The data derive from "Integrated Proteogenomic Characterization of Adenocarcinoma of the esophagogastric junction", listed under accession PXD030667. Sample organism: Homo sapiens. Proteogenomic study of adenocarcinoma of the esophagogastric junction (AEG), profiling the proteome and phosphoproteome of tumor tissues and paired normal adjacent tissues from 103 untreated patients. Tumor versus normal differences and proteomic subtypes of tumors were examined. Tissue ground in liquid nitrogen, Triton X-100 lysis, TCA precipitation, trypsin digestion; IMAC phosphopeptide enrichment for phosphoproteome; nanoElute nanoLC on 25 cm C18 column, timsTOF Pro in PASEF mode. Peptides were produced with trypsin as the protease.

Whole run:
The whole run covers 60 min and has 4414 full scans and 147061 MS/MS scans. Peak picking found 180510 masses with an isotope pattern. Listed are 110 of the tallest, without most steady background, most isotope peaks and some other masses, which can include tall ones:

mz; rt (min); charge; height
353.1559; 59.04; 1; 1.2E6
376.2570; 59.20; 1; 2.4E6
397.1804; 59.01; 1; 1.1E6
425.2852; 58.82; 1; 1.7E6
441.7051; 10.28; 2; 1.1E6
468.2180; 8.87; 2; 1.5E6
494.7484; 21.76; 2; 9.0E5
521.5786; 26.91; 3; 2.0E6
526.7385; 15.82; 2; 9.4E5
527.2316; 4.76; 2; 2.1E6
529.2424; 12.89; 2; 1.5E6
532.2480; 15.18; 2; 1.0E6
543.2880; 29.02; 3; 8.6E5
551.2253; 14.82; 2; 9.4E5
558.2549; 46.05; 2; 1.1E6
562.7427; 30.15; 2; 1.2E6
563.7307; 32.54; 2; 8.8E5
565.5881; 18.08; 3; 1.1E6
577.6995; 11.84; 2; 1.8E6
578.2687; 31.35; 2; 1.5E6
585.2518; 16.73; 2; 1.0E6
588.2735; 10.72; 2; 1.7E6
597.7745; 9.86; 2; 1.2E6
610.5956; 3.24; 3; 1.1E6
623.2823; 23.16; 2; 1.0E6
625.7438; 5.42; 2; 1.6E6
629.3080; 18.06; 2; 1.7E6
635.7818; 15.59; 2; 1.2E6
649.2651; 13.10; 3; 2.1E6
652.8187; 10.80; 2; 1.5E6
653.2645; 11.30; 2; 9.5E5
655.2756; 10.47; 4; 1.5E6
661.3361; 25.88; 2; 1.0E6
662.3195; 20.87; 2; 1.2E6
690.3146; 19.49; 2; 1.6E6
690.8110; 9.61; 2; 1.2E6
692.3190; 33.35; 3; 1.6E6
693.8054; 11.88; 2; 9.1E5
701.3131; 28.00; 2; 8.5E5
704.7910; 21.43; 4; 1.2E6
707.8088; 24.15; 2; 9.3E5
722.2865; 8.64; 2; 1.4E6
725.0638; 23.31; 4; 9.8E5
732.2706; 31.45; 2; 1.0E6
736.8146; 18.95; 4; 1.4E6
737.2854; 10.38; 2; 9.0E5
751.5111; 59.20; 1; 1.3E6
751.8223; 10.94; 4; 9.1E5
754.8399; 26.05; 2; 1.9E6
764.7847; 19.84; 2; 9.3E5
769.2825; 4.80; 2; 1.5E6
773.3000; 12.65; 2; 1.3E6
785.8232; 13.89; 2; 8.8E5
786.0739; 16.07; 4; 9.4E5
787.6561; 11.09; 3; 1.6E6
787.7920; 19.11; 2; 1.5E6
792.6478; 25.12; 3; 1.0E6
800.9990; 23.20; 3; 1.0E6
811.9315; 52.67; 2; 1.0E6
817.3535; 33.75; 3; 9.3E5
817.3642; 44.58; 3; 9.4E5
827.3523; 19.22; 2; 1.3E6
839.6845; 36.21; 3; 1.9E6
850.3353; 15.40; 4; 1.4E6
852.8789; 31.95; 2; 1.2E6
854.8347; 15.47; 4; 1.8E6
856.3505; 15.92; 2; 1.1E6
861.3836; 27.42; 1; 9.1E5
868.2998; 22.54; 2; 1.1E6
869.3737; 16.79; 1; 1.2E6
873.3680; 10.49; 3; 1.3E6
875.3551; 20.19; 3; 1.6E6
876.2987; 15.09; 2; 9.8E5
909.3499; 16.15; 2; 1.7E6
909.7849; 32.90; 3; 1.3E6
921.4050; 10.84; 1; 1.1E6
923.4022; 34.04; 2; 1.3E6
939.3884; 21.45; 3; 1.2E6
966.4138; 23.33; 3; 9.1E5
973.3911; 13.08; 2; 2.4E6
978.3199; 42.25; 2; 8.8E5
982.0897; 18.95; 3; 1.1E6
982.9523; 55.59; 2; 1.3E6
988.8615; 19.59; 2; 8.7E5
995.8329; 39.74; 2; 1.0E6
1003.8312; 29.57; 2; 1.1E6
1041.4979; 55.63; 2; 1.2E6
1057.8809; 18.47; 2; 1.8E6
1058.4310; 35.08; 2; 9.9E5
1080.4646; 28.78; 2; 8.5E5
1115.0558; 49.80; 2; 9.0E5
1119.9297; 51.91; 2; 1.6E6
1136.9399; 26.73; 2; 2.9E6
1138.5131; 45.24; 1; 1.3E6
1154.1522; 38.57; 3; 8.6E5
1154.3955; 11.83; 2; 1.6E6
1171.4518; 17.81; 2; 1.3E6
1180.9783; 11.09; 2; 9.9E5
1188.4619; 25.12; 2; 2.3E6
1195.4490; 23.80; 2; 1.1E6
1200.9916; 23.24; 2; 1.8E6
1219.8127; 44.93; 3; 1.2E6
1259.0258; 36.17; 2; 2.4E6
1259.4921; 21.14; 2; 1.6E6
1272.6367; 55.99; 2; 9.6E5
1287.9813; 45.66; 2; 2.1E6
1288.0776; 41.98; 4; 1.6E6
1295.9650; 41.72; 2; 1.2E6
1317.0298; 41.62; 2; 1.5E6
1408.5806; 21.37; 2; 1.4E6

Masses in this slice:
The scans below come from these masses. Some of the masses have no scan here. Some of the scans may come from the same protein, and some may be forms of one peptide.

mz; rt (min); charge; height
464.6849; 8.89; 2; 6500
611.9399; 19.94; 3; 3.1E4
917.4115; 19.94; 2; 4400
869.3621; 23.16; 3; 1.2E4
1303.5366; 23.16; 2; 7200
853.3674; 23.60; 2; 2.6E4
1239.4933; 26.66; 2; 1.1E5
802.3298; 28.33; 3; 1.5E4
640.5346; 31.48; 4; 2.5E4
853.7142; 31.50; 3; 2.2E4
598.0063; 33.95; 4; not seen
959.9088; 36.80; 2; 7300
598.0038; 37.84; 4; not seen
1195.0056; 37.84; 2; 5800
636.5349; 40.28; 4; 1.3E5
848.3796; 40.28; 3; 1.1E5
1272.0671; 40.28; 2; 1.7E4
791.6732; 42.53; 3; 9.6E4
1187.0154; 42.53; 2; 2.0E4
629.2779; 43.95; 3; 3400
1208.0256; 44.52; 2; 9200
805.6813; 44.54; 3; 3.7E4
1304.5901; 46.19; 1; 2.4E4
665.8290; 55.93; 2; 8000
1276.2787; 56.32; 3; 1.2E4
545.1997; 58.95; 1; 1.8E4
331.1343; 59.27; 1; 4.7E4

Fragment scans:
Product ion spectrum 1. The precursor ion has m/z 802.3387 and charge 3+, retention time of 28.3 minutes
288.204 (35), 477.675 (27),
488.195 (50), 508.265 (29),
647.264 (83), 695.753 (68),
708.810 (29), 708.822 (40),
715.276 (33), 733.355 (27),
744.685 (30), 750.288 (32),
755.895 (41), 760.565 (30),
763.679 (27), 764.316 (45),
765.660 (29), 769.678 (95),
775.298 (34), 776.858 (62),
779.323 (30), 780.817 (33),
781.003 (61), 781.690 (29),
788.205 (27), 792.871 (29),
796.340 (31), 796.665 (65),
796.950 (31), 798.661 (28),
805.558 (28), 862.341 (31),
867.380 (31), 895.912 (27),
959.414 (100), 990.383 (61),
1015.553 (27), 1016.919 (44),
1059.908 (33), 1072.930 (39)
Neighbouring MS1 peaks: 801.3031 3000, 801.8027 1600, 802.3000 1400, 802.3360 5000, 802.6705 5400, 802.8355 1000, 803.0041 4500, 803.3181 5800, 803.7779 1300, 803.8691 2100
Top candidate: DKEDPQEM[Oxidation]PHS[Phospho]PLGSM[Oxidation]PEIR
Confidence: 0.85
Also possible: none
From: Sp110 nuclear body protein (SP110, Q9HB58)
Annotation: y2 +IR 288.204, y9++ 508.265, y12++ +PHS[Phospho] 708.822, y16++ 959.414, y17++ +D 1016.919, b4 488.195, b11++ 695.753, y13-H3PO4++ 733.355, y18-NH3++ 1072.930, prec-H3PO4+++ 769.678, prec-H2O+++ 796.340, prec-NH3+++ 796.665

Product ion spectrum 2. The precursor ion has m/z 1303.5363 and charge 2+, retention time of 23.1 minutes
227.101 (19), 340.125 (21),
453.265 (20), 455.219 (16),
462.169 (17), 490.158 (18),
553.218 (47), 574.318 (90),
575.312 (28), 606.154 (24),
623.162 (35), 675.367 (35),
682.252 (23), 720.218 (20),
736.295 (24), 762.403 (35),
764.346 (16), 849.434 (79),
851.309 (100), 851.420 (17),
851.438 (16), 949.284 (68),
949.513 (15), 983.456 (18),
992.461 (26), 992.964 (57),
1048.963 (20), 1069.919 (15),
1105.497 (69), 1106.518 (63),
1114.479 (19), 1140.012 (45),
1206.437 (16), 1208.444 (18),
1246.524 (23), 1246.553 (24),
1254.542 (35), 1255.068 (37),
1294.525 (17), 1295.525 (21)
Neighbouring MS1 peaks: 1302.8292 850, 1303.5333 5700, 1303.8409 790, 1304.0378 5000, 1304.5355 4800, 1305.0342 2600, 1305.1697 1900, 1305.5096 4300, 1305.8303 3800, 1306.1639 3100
Top candidate: DNS[Phospho]PEPNDPEEPQEVSSTPSDKK
Confidence: 0.99
Also possible: none
From: Sp110 nuclear body protein (SP110, Q9HB58)
Annotation: y5 574.318, y6 +T 675.367, y7 +S 762.403, y8 +S 849.434, y18++ 992.461, y20++ +PE 1105.497, b5 623.162, b6 +P 720.218, b8 +ND 949.284, y18-H2O++ 983.456, y21-H3PO4++ 1140.012, b5-NH3 606.154, b7-H3PO4 736.295, b8-H3PO4 851.309, b11-H3PO4 1206.437, prec-H3PO4++ 1254.542, prec-H2O++ 1294.525, internal PE 227.101, y18++ isotope 992.964

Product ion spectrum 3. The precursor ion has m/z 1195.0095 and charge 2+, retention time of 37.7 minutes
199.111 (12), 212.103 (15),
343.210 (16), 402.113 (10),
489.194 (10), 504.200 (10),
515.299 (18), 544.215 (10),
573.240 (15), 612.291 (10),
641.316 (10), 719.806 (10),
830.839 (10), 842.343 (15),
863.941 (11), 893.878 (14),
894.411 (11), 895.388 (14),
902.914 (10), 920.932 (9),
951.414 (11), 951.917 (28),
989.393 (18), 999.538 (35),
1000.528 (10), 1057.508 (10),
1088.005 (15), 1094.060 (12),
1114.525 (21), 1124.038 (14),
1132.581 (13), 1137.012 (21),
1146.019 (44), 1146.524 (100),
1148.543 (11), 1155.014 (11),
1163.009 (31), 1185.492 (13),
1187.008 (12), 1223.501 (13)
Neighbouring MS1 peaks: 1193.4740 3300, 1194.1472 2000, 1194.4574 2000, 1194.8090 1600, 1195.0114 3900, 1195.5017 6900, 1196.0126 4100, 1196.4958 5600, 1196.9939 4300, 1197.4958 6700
Top candidate: DKEDPQEM[Oxidation]PHS[Phospho]PLGSMPEIR
Confidence: 0.90
Also possible: none
From: Sp110 nuclear body protein (SP110, Q9HB58)
Annotation: y9 999.538, y16++ 951.414, b7 842.343, b8 +M[Oxidation] 989.393, b10 +PH 1223.501, y15-H2O++ 893.878, prec-H3PO4++ 1146.019, prec-CH4SO++ 1163.009, prec-H3PO4++ isotope 1146.524

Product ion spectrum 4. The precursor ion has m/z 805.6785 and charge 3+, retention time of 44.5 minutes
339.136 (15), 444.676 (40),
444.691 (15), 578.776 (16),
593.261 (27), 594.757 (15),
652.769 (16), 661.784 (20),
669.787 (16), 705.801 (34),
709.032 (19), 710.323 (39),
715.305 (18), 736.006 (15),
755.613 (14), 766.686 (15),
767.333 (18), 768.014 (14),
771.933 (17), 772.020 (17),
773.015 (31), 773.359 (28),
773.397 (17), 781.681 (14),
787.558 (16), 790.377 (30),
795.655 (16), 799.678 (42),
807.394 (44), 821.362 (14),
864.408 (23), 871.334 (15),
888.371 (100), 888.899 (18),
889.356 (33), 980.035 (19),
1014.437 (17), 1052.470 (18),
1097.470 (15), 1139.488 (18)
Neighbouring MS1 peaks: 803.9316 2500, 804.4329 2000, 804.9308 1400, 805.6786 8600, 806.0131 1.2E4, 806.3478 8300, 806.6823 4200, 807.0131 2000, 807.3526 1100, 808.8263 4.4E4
Top candidate: HGTDLWIDNMSSAVPNHS[Phospho]PEK
Confidence: 0.90
Also possible: none
From: ADP-ribosylation factor GTPase-activating protein 2 (ARFGAP2, Q8N6H7)
Annotation: y5++ 339.136, y7 +PN 888.371, y7++ 444.691, y20++ 1139.488, b6 710.323, b9 +IDN 1052.470, y7-H3PO4 790.377, y7-NH3 871.334, b13-H2O++ 705.801, prec-H3PO4+++ 773.015, prec-H2O+++ 799.678

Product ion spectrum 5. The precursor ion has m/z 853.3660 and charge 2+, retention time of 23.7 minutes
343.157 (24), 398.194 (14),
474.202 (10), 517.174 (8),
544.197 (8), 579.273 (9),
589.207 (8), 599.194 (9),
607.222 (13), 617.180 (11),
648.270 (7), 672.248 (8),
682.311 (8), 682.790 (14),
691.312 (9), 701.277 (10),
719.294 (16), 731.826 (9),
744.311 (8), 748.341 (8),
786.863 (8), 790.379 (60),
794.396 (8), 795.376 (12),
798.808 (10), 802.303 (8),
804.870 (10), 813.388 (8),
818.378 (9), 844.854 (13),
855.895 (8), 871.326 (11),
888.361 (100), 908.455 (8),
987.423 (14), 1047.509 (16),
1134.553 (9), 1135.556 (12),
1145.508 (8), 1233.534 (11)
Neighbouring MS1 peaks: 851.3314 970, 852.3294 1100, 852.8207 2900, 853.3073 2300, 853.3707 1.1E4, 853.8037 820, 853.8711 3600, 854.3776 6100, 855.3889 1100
Top candidate: IDNMSSAVPNHS[Phospho]PEK
Confidence: 0.90
Also possible: none
From: ADP-ribosylation factor GTPase-activating protein 2 (ARFGAP2, Q8N6H7)
Annotation: y7 888.361, y8 +V 987.423, y10 +SA 1145.508, b3 +IDN 343.157, b4 +M 474.202, b6 +SS 648.270, b7 +A 719.294, b8 +V 818.378, y7-H3PO4 790.379, y7-NH3 871.326, y10-H3PO4 1047.509, y11-H3PO4 1134.553, b5-NH3 544.197, a7 691.312, prec-NH3++ 844.854, y11-H3PO4 isotope 1135.556

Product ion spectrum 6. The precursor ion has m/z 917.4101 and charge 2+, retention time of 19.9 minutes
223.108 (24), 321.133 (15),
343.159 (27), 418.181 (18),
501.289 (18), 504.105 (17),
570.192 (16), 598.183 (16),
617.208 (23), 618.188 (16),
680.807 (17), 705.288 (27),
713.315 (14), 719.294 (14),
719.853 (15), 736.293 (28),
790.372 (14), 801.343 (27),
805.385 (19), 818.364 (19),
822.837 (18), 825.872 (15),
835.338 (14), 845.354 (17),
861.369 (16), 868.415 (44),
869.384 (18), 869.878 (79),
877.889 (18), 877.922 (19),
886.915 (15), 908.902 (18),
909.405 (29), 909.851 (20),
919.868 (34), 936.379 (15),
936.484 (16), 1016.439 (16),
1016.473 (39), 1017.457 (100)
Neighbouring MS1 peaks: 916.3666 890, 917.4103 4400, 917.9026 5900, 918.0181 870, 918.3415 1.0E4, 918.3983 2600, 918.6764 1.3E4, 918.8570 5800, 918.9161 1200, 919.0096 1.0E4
Against scan 5, the neutral mass is about 128.09 Da heavier. Recurring here: that scan's b3, b7 and b8. Moved by the same mass: that scan's y7 to 1016.439 (y8 here).
Top candidate: IDNMSSAVPNHS[Phospho]PEKK
Confidence: 0.50
Also possible: none
From: ADP-ribosylation factor GTPase-activating protein 2 (ARFGAP2, Q8N6H7), if the peptide is right
Annotation: y4 501.289, y8 1016.439, y12++ 680.807, b3 +IDN 343.159, b7 719.294, b8 +V 818.364, b8-NH3 801.343, b15-H2O++ 835.338, a8 790.372, prec-H3PO4++ 868.415, prec-NH3++ 908.902, prec-NH3++ isotope 909.405

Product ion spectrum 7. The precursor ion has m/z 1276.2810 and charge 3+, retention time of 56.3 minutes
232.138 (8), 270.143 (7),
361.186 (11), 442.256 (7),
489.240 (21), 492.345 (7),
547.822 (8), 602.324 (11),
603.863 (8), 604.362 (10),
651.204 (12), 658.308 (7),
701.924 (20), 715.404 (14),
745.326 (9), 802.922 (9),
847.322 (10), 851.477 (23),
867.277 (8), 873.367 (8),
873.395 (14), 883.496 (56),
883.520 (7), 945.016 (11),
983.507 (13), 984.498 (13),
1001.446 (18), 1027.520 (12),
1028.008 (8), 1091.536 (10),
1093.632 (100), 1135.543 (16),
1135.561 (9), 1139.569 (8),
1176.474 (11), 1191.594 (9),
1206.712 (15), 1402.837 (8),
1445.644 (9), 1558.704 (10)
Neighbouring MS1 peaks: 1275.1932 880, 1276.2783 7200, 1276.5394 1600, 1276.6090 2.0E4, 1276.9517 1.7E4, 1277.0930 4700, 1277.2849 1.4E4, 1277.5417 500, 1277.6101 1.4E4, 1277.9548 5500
Top candidate: VSEPGTSSQQSDEILSESPS[Phospho]PSDPVLPLPALIQEGR
Confidence: 0.80
Also possible: VSEPGTSSQQSDEILSES[Phospho]PSPSDPVLPLPALIQEGR (0.15)
Localization is not certain.
From: Sp110 nuclear body protein (SP110, Q9HB58)
Annotation (best match): y2 +GR 232.138, y3 +E 361.186, y4 +Q 489.240, y5 +I 602.324, y6 +L 715.404, y8 +PA 883.496, y8++ 442.256, y10 +PL 1093.632, y11 +L 1206.712, y11++ 603.863, y13 +PV 1402.837, y13++ 701.924, y16++ +PSD 851.477, y18++ +PS[Phospho] 983.507, y20++ +ES 1091.536, y22++ +LS 1191.594, b7 658.308, b8 +S 745.326, b9 +Q 873.395, b10 +Q 1001.446, b14 1445.644, b15 +L 1558.704, y11++ isotope 604.362

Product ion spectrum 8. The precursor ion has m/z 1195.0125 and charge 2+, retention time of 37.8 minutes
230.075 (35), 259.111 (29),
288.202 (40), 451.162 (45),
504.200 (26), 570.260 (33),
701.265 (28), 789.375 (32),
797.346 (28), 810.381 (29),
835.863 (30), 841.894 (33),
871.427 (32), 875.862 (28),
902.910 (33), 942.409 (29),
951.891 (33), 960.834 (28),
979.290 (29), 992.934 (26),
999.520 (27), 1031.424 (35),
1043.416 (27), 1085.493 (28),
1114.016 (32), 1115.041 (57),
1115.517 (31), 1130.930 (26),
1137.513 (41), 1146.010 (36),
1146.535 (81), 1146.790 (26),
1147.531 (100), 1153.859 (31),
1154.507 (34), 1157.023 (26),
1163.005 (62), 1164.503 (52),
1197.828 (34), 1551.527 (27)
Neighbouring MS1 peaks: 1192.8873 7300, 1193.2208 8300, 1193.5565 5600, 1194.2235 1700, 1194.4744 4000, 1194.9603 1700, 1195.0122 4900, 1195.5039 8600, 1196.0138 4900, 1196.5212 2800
Top candidate: DKEDPQEM[Oxidation]PHS[Phospho]PLGSMPEIR
Confidence: 0.50
Also possible: GNY[Phospho]KC[Carbamidomethyl]NVC[Carbamidomethyl]SRTFFSENGLR (0.15)
Different peptides fit this precursor.
From: Sp110 nuclear body protein (SP110, Q9HB58), if the peptide is right
Annotation (best match): y2 +IR 288.202, y9 999.520, y19++ 1137.513, y16-H2O++ 942.409, prec-H3PO4++ 1146.010

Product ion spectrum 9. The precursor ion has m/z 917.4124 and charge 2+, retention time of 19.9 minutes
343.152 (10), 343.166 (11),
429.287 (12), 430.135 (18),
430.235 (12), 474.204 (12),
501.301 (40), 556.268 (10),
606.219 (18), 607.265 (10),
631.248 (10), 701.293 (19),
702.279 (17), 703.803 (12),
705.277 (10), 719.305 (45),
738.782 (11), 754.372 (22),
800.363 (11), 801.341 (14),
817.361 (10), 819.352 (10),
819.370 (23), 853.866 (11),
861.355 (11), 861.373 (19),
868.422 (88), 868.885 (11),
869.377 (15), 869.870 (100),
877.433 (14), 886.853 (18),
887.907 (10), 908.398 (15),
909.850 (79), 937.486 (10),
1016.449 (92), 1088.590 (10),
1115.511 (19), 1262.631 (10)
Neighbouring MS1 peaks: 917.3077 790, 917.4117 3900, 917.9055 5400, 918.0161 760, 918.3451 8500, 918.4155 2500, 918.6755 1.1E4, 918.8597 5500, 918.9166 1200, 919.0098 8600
Relative to scan 5, the neutral mass is about 128.09 Da heavier. Shared peaks include scan 5's b3, b4 and b7. Shifted by that mass: scan 5's y7 to 1016.449 (y8 here), y8 to 1115.511 (y9 here).
Top candidate: IDNMSSAVPNHS[Phospho]PEKK
Confidence: 0.90
Also possible: none
From: ADP-ribosylation factor GTPase-activating protein 2 (ARFGAP2, Q8N6H7)
Annotation: y4 501.301, y8 1016.449, y9 +V 1115.511, b3 +IDN 343.166, b4 +M 474.204, b7 +SSA 719.305, y10-H3PO4 1088.590, y12-H3PO4 1262.631, y14-H3PO4++ 754.372, b6-NH3 631.248, b7-H2O 701.293, b7-NH3 702.279, b8-H2O 800.363, b8-NH3 801.341, prec-H3PO4++ 868.422, prec-H2O++ 908.398

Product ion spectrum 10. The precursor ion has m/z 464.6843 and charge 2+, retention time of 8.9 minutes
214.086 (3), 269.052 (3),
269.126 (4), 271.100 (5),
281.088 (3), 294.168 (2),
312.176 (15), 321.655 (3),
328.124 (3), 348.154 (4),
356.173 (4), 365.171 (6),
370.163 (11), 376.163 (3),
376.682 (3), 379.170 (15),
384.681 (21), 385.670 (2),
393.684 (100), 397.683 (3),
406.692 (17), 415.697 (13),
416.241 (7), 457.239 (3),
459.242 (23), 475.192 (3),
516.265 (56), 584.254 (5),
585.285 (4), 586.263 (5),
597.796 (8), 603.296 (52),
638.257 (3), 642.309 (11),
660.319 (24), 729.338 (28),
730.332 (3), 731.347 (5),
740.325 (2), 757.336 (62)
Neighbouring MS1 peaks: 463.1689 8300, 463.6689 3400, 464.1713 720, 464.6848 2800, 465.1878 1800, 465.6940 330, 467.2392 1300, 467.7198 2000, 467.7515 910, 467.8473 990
Top candidate: TS[Phospho]GSGFHR
Confidence: 0.98
Also possible: none
From: Pre-mRNA-splicing regulator WTAP (WTAP, Q15007)
Annotation: y2 +HR 312.176, y3 +F 459.242, y4 +G 516.265, y5 +S 603.296, y6 +G 660.319, b2 +TS[Phospho] 269.052, y2-H2O 294.168, y5-H2O 585.285, y6-H2O 642.309, y6-H2O++ 321.655, y7-H3PO4 729.338, y7-H3PO4++ 365.171, prec-H3PO4++ 415.697

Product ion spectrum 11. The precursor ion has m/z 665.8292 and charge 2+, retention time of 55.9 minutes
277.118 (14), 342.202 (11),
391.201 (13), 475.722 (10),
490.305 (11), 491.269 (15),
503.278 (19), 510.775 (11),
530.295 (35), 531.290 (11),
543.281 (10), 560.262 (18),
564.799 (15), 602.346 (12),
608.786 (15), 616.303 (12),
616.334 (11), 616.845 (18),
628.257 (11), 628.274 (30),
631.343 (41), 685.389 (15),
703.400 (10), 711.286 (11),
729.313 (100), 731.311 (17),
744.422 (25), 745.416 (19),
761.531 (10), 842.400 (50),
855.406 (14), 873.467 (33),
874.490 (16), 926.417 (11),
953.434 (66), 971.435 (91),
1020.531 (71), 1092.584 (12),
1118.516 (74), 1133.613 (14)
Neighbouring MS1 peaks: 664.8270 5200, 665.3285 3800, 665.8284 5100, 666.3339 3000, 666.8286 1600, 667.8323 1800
Top candidate: VLFELTGLS[Phospho]GSK
Confidence: 0.55
Also possible: VLFELTGLSGS[Phospho]K (0.45)
Localization is not certain.
From: Isoform 2 of AP-1 complex subunit mu-2 (AP1M2, Q9Y6Q5-2)
Annotation (best match): y6 628.274, y7 +T 729.313, y8 +L 842.400, y9 +E 971.435, y10 +F 1118.516, y11++ +L 616.303, b5 602.346, b6 +T 703.400, y6-H3PO4 530.295, y7-H3PO4 631.343, y8-H3PO4 744.422, y9-H3PO4 873.467, y9-H2O 953.434, y10-H3PO4 1020.531, y10-H3PO4++ 510.775, y11-H3PO4 1133.613, b6-H2O 685.389, prec-H3PO4++ 616.845, internal FE 277.118

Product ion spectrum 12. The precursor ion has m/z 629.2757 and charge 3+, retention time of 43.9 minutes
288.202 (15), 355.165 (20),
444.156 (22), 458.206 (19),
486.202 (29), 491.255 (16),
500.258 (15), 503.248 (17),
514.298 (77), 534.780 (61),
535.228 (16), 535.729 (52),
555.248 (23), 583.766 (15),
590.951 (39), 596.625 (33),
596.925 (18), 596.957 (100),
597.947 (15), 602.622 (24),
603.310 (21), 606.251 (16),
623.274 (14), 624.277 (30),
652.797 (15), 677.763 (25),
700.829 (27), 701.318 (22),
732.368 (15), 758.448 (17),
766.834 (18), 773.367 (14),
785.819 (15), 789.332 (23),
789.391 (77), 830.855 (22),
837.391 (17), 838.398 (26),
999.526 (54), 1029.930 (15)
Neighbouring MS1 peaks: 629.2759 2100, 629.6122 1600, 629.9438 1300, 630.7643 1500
Top candidate: PQEMPHS[Phospho]PLGSMPEIR
Confidence: 0.99
Also possible: none
From: Sp110 nuclear body protein (SP110, Q9HB58)
Annotation: y2 +IR 288.202, y4 +PE 514.298, y6 +SM 732.368, y7 +G 789.391, y9 +PL 999.526, y9++ 500.258, y10++ +S[Phospho] 583.766, y12++ +PH 700.829, y14++ +EM 830.855, b3 +PQE 355.165, b4 +M 486.202, b7++ +PHS[Phospho] 444.156, y9-H2O++ 491.255, y10-H3PO4++ 534.780, y11-H3PO4++ 603.310, b7-H3PO4 789.332, b12-H2O++ 677.763, a4 458.206, prec-H3PO4+++ 596.625, prec-H2O+++ 623.274

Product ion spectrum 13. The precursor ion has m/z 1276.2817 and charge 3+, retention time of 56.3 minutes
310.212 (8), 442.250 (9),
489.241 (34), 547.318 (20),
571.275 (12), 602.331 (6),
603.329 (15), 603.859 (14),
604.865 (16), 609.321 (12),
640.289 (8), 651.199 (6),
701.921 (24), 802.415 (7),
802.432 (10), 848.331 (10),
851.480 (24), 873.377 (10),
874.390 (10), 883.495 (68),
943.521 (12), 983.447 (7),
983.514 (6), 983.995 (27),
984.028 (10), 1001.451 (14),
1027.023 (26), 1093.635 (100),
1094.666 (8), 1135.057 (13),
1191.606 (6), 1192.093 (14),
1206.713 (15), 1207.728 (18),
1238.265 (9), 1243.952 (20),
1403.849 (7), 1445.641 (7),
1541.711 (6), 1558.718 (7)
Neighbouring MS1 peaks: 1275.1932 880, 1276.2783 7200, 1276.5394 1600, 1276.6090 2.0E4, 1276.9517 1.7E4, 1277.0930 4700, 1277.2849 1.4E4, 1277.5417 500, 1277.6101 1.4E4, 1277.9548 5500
Top candidate: VSEPGTSSQQSDEILSES[Phospho]PSPSDPVLPLPALIQEGR
Confidence: 0.65
Also possible: VSEPGTSSQQSDEILSESPS[Phospho]PSDPVLPLPALIQEGR (0.15)
Localization is not certain.
From: Sp110 nuclear body protein (SP110, Q9HB58)
Annotation (best match): y4 489.241, y5 +I 602.331, y8 +PAL 883.495, y8++ 442.250, y10 +PL 1093.635, y10++ 547.318, y11 +L 1206.713, y11++ 603.859, y13++ +PV 701.921, y16++ +PSD 851.480, y18++ +PS 943.521, y19++ +S[Phospho] 1027.023, y21++ +SE 1135.057, y22++ +L 1191.606, b6 571.275, b10 1001.451, b14 1445.641, b15 +L 1558.718, b7-H2O 640.289, b10-H2O 983.447, b15-NH3 1541.711, internal PVL 310.212, internal PSDPVL 609.321

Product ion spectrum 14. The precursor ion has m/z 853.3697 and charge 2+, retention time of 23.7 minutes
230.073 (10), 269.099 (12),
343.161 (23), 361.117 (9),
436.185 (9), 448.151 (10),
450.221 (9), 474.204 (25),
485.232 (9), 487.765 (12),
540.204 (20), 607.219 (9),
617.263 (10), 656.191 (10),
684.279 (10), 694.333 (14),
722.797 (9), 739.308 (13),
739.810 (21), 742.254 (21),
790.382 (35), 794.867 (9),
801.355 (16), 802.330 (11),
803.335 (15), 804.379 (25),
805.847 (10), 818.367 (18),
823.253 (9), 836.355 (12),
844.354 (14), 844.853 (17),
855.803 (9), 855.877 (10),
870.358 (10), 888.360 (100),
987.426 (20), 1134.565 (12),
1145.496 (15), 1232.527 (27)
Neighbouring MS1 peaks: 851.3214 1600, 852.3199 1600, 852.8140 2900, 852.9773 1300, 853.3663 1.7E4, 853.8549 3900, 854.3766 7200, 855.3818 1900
The same precursor as scan 5 and at about the same time. The peaks in common include scan 5's b3, b4, b8, y7, y8 and y10.
Top candidate: IDNMSSAVPNHS[Phospho]PEK
Confidence: 0.99
Also possible: none
From: ADP-ribosylation factor GTPase-activating protein 2 (ARFGAP2, Q8N6H7)
Annotation: y4 540.204, y7 +PNH 888.360, y8 +V 987.426, y10 +SA 1145.496, y11 +S 1232.527, y13++ +NM 739.308, b3 +IDN 343.161, b4 +M 474.204, b8 818.367, y7-H3PO4 790.382, y7-H2O 870.358, prec-H3PO4++ 804.379, prec-H2O++ 844.354, prec-NH3++ 844.853, internal DNM 361.117, internal DNMS 448.151, internal PNHS[Phospho]PE 742.254, y13++ isotope 739.810

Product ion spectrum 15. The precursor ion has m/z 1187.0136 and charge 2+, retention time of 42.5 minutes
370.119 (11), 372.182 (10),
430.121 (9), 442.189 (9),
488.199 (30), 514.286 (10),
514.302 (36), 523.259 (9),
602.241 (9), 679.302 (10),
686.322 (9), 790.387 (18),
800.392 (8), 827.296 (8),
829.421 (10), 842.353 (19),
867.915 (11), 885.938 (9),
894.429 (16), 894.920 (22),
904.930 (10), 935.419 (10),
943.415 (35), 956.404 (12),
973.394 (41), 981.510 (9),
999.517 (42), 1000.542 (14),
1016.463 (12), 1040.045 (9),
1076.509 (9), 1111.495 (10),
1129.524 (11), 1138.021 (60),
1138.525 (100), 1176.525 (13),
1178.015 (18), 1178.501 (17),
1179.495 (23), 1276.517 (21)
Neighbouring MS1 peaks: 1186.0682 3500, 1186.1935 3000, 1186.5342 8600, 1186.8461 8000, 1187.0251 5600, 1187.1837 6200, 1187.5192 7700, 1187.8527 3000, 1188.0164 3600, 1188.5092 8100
Relative to scan 3, this peptide measures about 15.99 Da lighter. Shared peaks include scan 3's b7 and y9. Shifted by that mass, divided by the ion's charge: scan 3's b8 to 973.394, y16++ to 943.415.
Top candidate: DKEDPQEMPHS[Phospho]PLGSMPEIR
Confidence: 0.90
Also possible: none
From: Sp110 nuclear body protein (SP110, Q9HB58)
Annotation: y4 514.302, y9 999.517, y16++ 943.415, y19++ +KED 1129.524, b4 488.199, b7 +PQE 842.353, b8 +M 973.394, y9-H2O 981.510, y16-H3PO4++ 894.429, y18-H3PO4++ 1016.463, b11-H3PO4 1276.517, prec-H3PO4++ 1138.021, prec-H2O++ 1178.015, prec-NH3++ 1178.501, prec-H3PO4++ isotope 1138.525

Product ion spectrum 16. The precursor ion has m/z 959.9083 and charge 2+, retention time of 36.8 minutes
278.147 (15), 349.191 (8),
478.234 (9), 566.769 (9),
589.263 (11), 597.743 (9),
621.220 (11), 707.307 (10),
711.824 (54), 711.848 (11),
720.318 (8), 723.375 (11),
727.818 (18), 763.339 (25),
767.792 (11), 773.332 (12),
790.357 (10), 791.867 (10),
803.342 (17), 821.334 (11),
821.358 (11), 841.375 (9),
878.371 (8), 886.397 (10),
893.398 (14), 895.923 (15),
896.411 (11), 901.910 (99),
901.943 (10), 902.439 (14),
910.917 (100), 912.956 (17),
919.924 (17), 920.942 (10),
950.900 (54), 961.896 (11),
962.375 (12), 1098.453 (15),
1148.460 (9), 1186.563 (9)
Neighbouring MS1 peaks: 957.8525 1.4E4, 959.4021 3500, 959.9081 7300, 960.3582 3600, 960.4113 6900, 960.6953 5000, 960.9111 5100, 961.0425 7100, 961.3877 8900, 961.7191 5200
Top candidate: EISS[Phospho]PARPC[Carbamidomethyl]SFEEAMK
Confidence: 0.65
Also possible: EIS[Phospho]SPARPC[Carbamidomethyl]SFEEAMK (0.25)
Localization is not certain.
From: Nuclear factor of activated T-cells 5 (NFAT5, O94916)
Annotation (best match): y3 +AMK 349.191, y4 +E 478.234, y7 +SFE 841.375, y9 +PC[Carbamidomethyl] 1098.453, y12++ +PAR 711.824, b7 821.358, b14++ 821.334, y5-H2O 589.263, b7-H3PO4 723.375, b7-H2O 803.342, prec-H3PO4++ 910.917, prec-H2O++ 950.900

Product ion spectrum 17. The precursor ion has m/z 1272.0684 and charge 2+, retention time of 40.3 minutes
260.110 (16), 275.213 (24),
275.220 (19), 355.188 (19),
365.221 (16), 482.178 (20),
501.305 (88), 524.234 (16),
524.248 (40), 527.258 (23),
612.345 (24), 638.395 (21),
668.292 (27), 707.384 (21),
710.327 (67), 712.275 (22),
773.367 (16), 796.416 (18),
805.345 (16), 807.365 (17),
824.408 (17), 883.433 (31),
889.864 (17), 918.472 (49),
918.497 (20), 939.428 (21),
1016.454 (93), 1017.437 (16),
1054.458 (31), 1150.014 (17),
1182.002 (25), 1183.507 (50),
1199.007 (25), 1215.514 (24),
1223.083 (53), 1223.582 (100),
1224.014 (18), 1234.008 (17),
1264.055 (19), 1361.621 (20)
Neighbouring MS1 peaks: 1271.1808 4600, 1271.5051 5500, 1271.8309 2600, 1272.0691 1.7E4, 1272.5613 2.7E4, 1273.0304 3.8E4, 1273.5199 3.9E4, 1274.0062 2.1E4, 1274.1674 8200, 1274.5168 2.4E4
Relative to scan 9, this peptide measures about 709.31 Da heavier. Shared peaks include scan 9's y4 and y8. Moved by the same mass: scan 9's b4 to 1183.507 (b10 here).
Top candidate: HGTDLWIDNMSSAVPNHS[Phospho]PEKK
Confidence: 0.90
Also possible: none
From: ADP-ribosylation factor GTPase-activating protein 2 (ARFGAP2, Q8N6H7)
Annotation: y2 +KK 275.213, y4 +PE 501.305, y5 +S[Phospho] 668.292, y6 +H 805.345, y8 +PN 1016.454, b5 524.248, b6 +W 710.327, b10 1183.507, b21++ 1199.007, y6-H3PO4 707.384, y8-H3PO4 918.472, b21-H3PO4++ 1150.014, prec-H3PO4++ 1223.083, prec-H3PO4++ isotope 1223.582

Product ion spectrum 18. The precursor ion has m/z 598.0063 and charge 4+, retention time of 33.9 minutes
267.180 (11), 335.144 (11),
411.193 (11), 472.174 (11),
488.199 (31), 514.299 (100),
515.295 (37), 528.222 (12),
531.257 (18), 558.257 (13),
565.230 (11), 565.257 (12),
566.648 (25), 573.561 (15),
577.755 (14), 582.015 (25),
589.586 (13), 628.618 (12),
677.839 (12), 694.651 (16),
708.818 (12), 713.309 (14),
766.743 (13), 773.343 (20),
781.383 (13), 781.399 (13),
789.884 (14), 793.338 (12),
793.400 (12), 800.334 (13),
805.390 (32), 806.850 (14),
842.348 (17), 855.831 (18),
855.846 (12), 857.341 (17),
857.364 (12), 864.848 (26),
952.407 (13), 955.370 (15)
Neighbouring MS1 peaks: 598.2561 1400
Against scan 15, this peptide measures about 15.98 Da heavier. The peaks in common include scan 15's b4, b7 and y4.
Top candidate: DKEDPQEMPHS[Phospho]PLGSM[Oxidation]PEIR
Confidence: 0.90
Also possible: none
From: Sp110 nuclear body protein (SP110, Q9HB58)
Annotation: y4 514.299, y7 +GSM[Oxidation] 805.390, y12++ 708.818, b4 488.199, b6 +PQ 713.309, b7 +E 842.348, b15++ 864.848, y14-H3PO4++ 789.884, b8-H2O 955.370, b15-H2O++ 855.846

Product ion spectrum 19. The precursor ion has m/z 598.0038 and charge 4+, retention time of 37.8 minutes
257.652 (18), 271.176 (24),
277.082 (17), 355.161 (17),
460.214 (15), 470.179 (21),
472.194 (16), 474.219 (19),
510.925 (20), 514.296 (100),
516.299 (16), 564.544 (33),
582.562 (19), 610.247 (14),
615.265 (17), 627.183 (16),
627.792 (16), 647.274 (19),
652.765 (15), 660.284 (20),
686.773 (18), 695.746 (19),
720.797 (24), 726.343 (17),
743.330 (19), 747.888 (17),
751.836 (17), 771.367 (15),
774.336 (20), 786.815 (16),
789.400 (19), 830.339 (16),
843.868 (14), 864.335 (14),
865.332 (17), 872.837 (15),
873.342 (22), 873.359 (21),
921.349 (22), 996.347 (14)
Compared with scan 12, the neutral mass is about 503.18 Da heavier. Shared peaks include that scan's y4 and y7. Shifted by that mass, divided by the ion's charge: scan 12's b7++ to 695.746 (b11++ here).
Top candidate: DKEDPQEM[Oxidation]PHS[Phospho]PLGSMPEIR
Confidence: 0.75
Also possible: DKEDPQEM[Oxidation]PHSPLGS[Phospho]MPEIR (0.10); DKEDPQEMPHS[Phospho]PLGSM[Oxidation]PEIR (0.05)
Localization is not certain.
From: Sp110 nuclear body protein (SP110, Q9HB58)
Annotation (best match): y4 514.296, y4++ 257.652, y7 +GSM 789.400, y13++ 774.336, b11++ 695.746, b15++ 872.837, y2-NH3 271.176, y7-H2O 771.367, y14-NH3++ 830.339, b3-H2O 355.161, b4-H2O 470.179, b13-H3PO4++ 751.836, b15-NH3++ 864.335, b15++ isotope 873.342

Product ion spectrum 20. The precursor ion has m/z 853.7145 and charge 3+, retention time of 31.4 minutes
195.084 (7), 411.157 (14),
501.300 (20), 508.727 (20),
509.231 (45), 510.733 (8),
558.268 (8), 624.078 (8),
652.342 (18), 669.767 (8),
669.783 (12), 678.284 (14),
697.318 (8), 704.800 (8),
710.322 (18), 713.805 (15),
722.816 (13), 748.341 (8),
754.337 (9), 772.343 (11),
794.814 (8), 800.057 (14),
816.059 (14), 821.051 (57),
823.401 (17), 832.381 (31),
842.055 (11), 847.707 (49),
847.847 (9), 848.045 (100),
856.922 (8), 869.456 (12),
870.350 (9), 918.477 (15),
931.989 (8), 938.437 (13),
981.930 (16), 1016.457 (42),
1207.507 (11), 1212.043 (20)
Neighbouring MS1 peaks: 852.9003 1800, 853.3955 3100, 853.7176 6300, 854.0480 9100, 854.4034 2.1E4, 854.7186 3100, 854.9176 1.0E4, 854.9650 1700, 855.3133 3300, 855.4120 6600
Compared with scan 17, this peptide measures about 16.00 Da heavier. The peaks in common include scan 17's b6, y4 and y8.
Top candidate: HGTDLWIDNM[Oxidation]SSAVPNHS[Phospho]PEKK
Confidence: 0.90
Also possible: none
From: ADP-ribosylation factor GTPase-activating protein 2 (ARFGAP2, Q8N6H7)
Annotation: y4 501.300, y8 1016.457, y8++ 508.727, y9++ +V 558.268, y13++ 754.337, b2 +HG 195.084, b4 +TD 411.157, b6 +LW 710.322, b7 +I 823.401, b8 +D 938.437, b13++ 722.816, b14++ +V 772.343, y8-H3PO4 918.477, b12-H2O++ 678.284, b13-H2O++ 713.805, prec-H3PO4+++ 821.051, prec-CH4SO+++ 832.381, prec-H2O+++ 847.707, prec-NH3+++ 848.045

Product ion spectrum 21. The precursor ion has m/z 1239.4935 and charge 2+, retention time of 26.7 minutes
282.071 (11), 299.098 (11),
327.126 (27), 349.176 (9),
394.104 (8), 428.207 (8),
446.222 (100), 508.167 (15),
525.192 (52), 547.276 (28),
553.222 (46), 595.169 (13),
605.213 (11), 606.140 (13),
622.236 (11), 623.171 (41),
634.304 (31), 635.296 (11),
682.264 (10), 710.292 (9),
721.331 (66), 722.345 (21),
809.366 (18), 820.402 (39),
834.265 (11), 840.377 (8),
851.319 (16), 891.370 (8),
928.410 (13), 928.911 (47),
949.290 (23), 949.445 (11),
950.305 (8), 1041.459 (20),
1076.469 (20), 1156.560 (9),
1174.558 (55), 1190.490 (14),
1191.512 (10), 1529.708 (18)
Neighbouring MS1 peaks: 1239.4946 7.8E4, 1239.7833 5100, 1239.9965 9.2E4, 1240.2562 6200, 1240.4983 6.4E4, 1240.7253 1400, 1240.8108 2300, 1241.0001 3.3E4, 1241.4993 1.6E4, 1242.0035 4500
Compared with scan 2, this peptide measures about 128.09 Da lighter. Shared peaks include scan 2's b5 and b8. Moved by the same mass, divided by the ion's charge: scan 2's y5 to 446.222 (y4 here), y6 to 547.276 (y5 here), y7 to 634.304 (y6 here), y18++ to 928.410 (y17++ here), y20++ to 1041.459 (y19++ here).
Top candidate: DNS[Phospho]PEPNDPEEPQEVSSTPSDK
Confidence: 0.99
Also possible: none
From: Sp110 nuclear body protein (SP110, Q9HB58)
Annotation: y3 +SDK 349.176, y4 +P 446.222, y5 +T 547.276, y6 +S 634.304, y7 +S 721.331, y8 +V 820.402, y9 +E 949.445, y11 +PQ 1174.558, y14 +PEE 1529.708, y17++ +PND 928.410, y19++ +PE 1041.459, b5 623.171, b7 +PN 834.265, b8 +D 949.290, y4-H2O 428.207, b3-H3PO4 299.098, b5-H3PO4 525.192, b5-NH3 606.140, b8-H3PO4 851.319, internal PND 327.126, internal PEPND 553.222, internal PNDPEE 682.264

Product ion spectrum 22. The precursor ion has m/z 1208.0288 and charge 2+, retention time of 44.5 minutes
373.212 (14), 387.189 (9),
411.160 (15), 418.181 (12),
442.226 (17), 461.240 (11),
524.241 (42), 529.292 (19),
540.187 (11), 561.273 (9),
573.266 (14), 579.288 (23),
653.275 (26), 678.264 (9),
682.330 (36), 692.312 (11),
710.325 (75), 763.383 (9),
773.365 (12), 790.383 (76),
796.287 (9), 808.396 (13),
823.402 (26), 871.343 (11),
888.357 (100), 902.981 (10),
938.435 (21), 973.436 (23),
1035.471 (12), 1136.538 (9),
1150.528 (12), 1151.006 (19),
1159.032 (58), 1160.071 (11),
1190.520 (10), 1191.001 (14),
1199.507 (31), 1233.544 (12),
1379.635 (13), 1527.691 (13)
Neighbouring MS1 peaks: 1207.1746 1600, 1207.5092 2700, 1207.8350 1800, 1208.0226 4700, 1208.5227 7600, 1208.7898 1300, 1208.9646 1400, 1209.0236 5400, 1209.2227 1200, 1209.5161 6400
Relative to scan 17, this peptide measures about 128.08 Da lighter. Shared peaks include that scan's b5 and b6. Shifted by that mass: that scan's y8 to 888.357 (y7 here).
Top candidate: HGTDLWIDNMSSAVPNHS[Phospho]PEK
Confidence: 0.90
Also possible: none
From: ADP-ribosylation factor GTPase-activating protein 2 (ARFGAP2, Q8N6H7)
Annotation: y3 +PEK 373.212, y7 888.357, b4 411.160, b5 +L 524.241, b6 +W 710.325, b7 +I 823.402, b8 +D 938.435, b14 1527.691, y4-H3PO4 442.226, y5-H3PO4 579.288, y7-H3PO4 790.383, y7-NH3 871.343, y13-H3PO4 1379.635, b6-H2O 692.312, b9-NH3 1035.471, a6 682.330, prec-H3PO4++ 1159.032, prec-NH3++ 1199.507, internal GTDL 387.189

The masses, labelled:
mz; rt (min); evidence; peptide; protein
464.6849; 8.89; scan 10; TS[Phospho]GSGFHR; WTAP
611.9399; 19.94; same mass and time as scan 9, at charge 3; IDNMSSAVPNHS[Phospho]PEKK; ARFGAP2
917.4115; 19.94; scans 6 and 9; IDNMSSAVPNHS[Phospho]PEKK; ARFGAP2
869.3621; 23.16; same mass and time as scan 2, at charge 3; DNS[Phospho]PEPNDPEEPQEVSSTPSDKK; SP110
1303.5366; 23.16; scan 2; DNS[Phospho]PEPNDPEEPQEVSSTPSDKK; SP110
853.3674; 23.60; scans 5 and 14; IDNMSSAVPNHS[Phospho]PEK; ARFGAP2
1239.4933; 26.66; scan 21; DNS[Phospho]PEPNDPEEPQEVSSTPSDK; SP110
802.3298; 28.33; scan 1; DKEDPQEM[Oxidation]PHS[Phospho]PLGSM[Oxidation]PEIR; SP110
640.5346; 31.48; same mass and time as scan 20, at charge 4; HGTDLWIDNM[Oxidation]SSAVPNHS[Phospho]PEKK; ARFGAP2
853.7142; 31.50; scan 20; HGTDLWIDNM[Oxidation]SSAVPNHS[Phospho]PEKK; ARFGAP2
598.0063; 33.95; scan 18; DKEDPQEMPHS[Phospho]PLGSM[Oxidation]PEIR; SP110
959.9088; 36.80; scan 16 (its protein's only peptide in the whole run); EISS[Phospho]PARPC[Carbamidomethyl]SFEEAMK (site uncertain); NFAT5 (rests on one peptide)
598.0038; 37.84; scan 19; DKEDPQEM[Oxidation]PHS[Phospho]PLGSMPEIR (site uncertain); SP110
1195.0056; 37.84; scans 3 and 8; DKEDPQEM[Oxidation]PHS[Phospho]PLGSMPEIR; SP110
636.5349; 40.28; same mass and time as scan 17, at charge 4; HGTDLWIDNMSSAVPNHS[Phospho]PEKK; ARFGAP2
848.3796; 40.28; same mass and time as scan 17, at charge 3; HGTDLWIDNMSSAVPNHS[Phospho]PEKK; ARFGAP2
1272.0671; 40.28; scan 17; HGTDLWIDNMSSAVPNHS[Phospho]PEKK; ARFGAP2
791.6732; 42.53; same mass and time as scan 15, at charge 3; DKEDPQEMPHS[Phospho]PLGSMPEIR; SP110
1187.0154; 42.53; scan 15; DKEDPQEMPHS[Phospho]PLGSMPEIR; SP110
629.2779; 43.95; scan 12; PQEMPHS[Phospho]PLGSMPEIR; SP110
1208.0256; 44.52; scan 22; HGTDLWIDNMSSAVPNHS[Phospho]PEK; ARFGAP2
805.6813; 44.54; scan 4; HGTDLWIDNMSSAVPNHS[Phospho]PEK; ARFGAP2
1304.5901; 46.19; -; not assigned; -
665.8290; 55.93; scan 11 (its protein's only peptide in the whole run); VLFELTGLS[Phospho]GSK (site uncertain); AP1M2 (rests on one peptide)
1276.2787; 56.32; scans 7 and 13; VSEPGTSSQQSDEILSESPS[Phospho]PSDPVLPLPALIQEGR (site uncertain); SP110
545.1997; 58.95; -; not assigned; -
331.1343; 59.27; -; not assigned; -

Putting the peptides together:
- Scans 1, 2, 3, 7, 12, 13, 15, 18, 19 and 21: 5 peptides of Sp110 nuclear body protein (SP110, Q9HB58). These scans cover residues 156-191 and 234-276 of its 689 residues. Scan 8 may belong here too.
- Scans 4, 5, 9, 14, 17, 20 and 22: 4 peptides of ADP-ribosylation factor GTPase-activating protein 2 (ARFGAP2, Q8N6H7). These scans cover residues 129-150 of its 521 residues. Scan 6 may belong here too.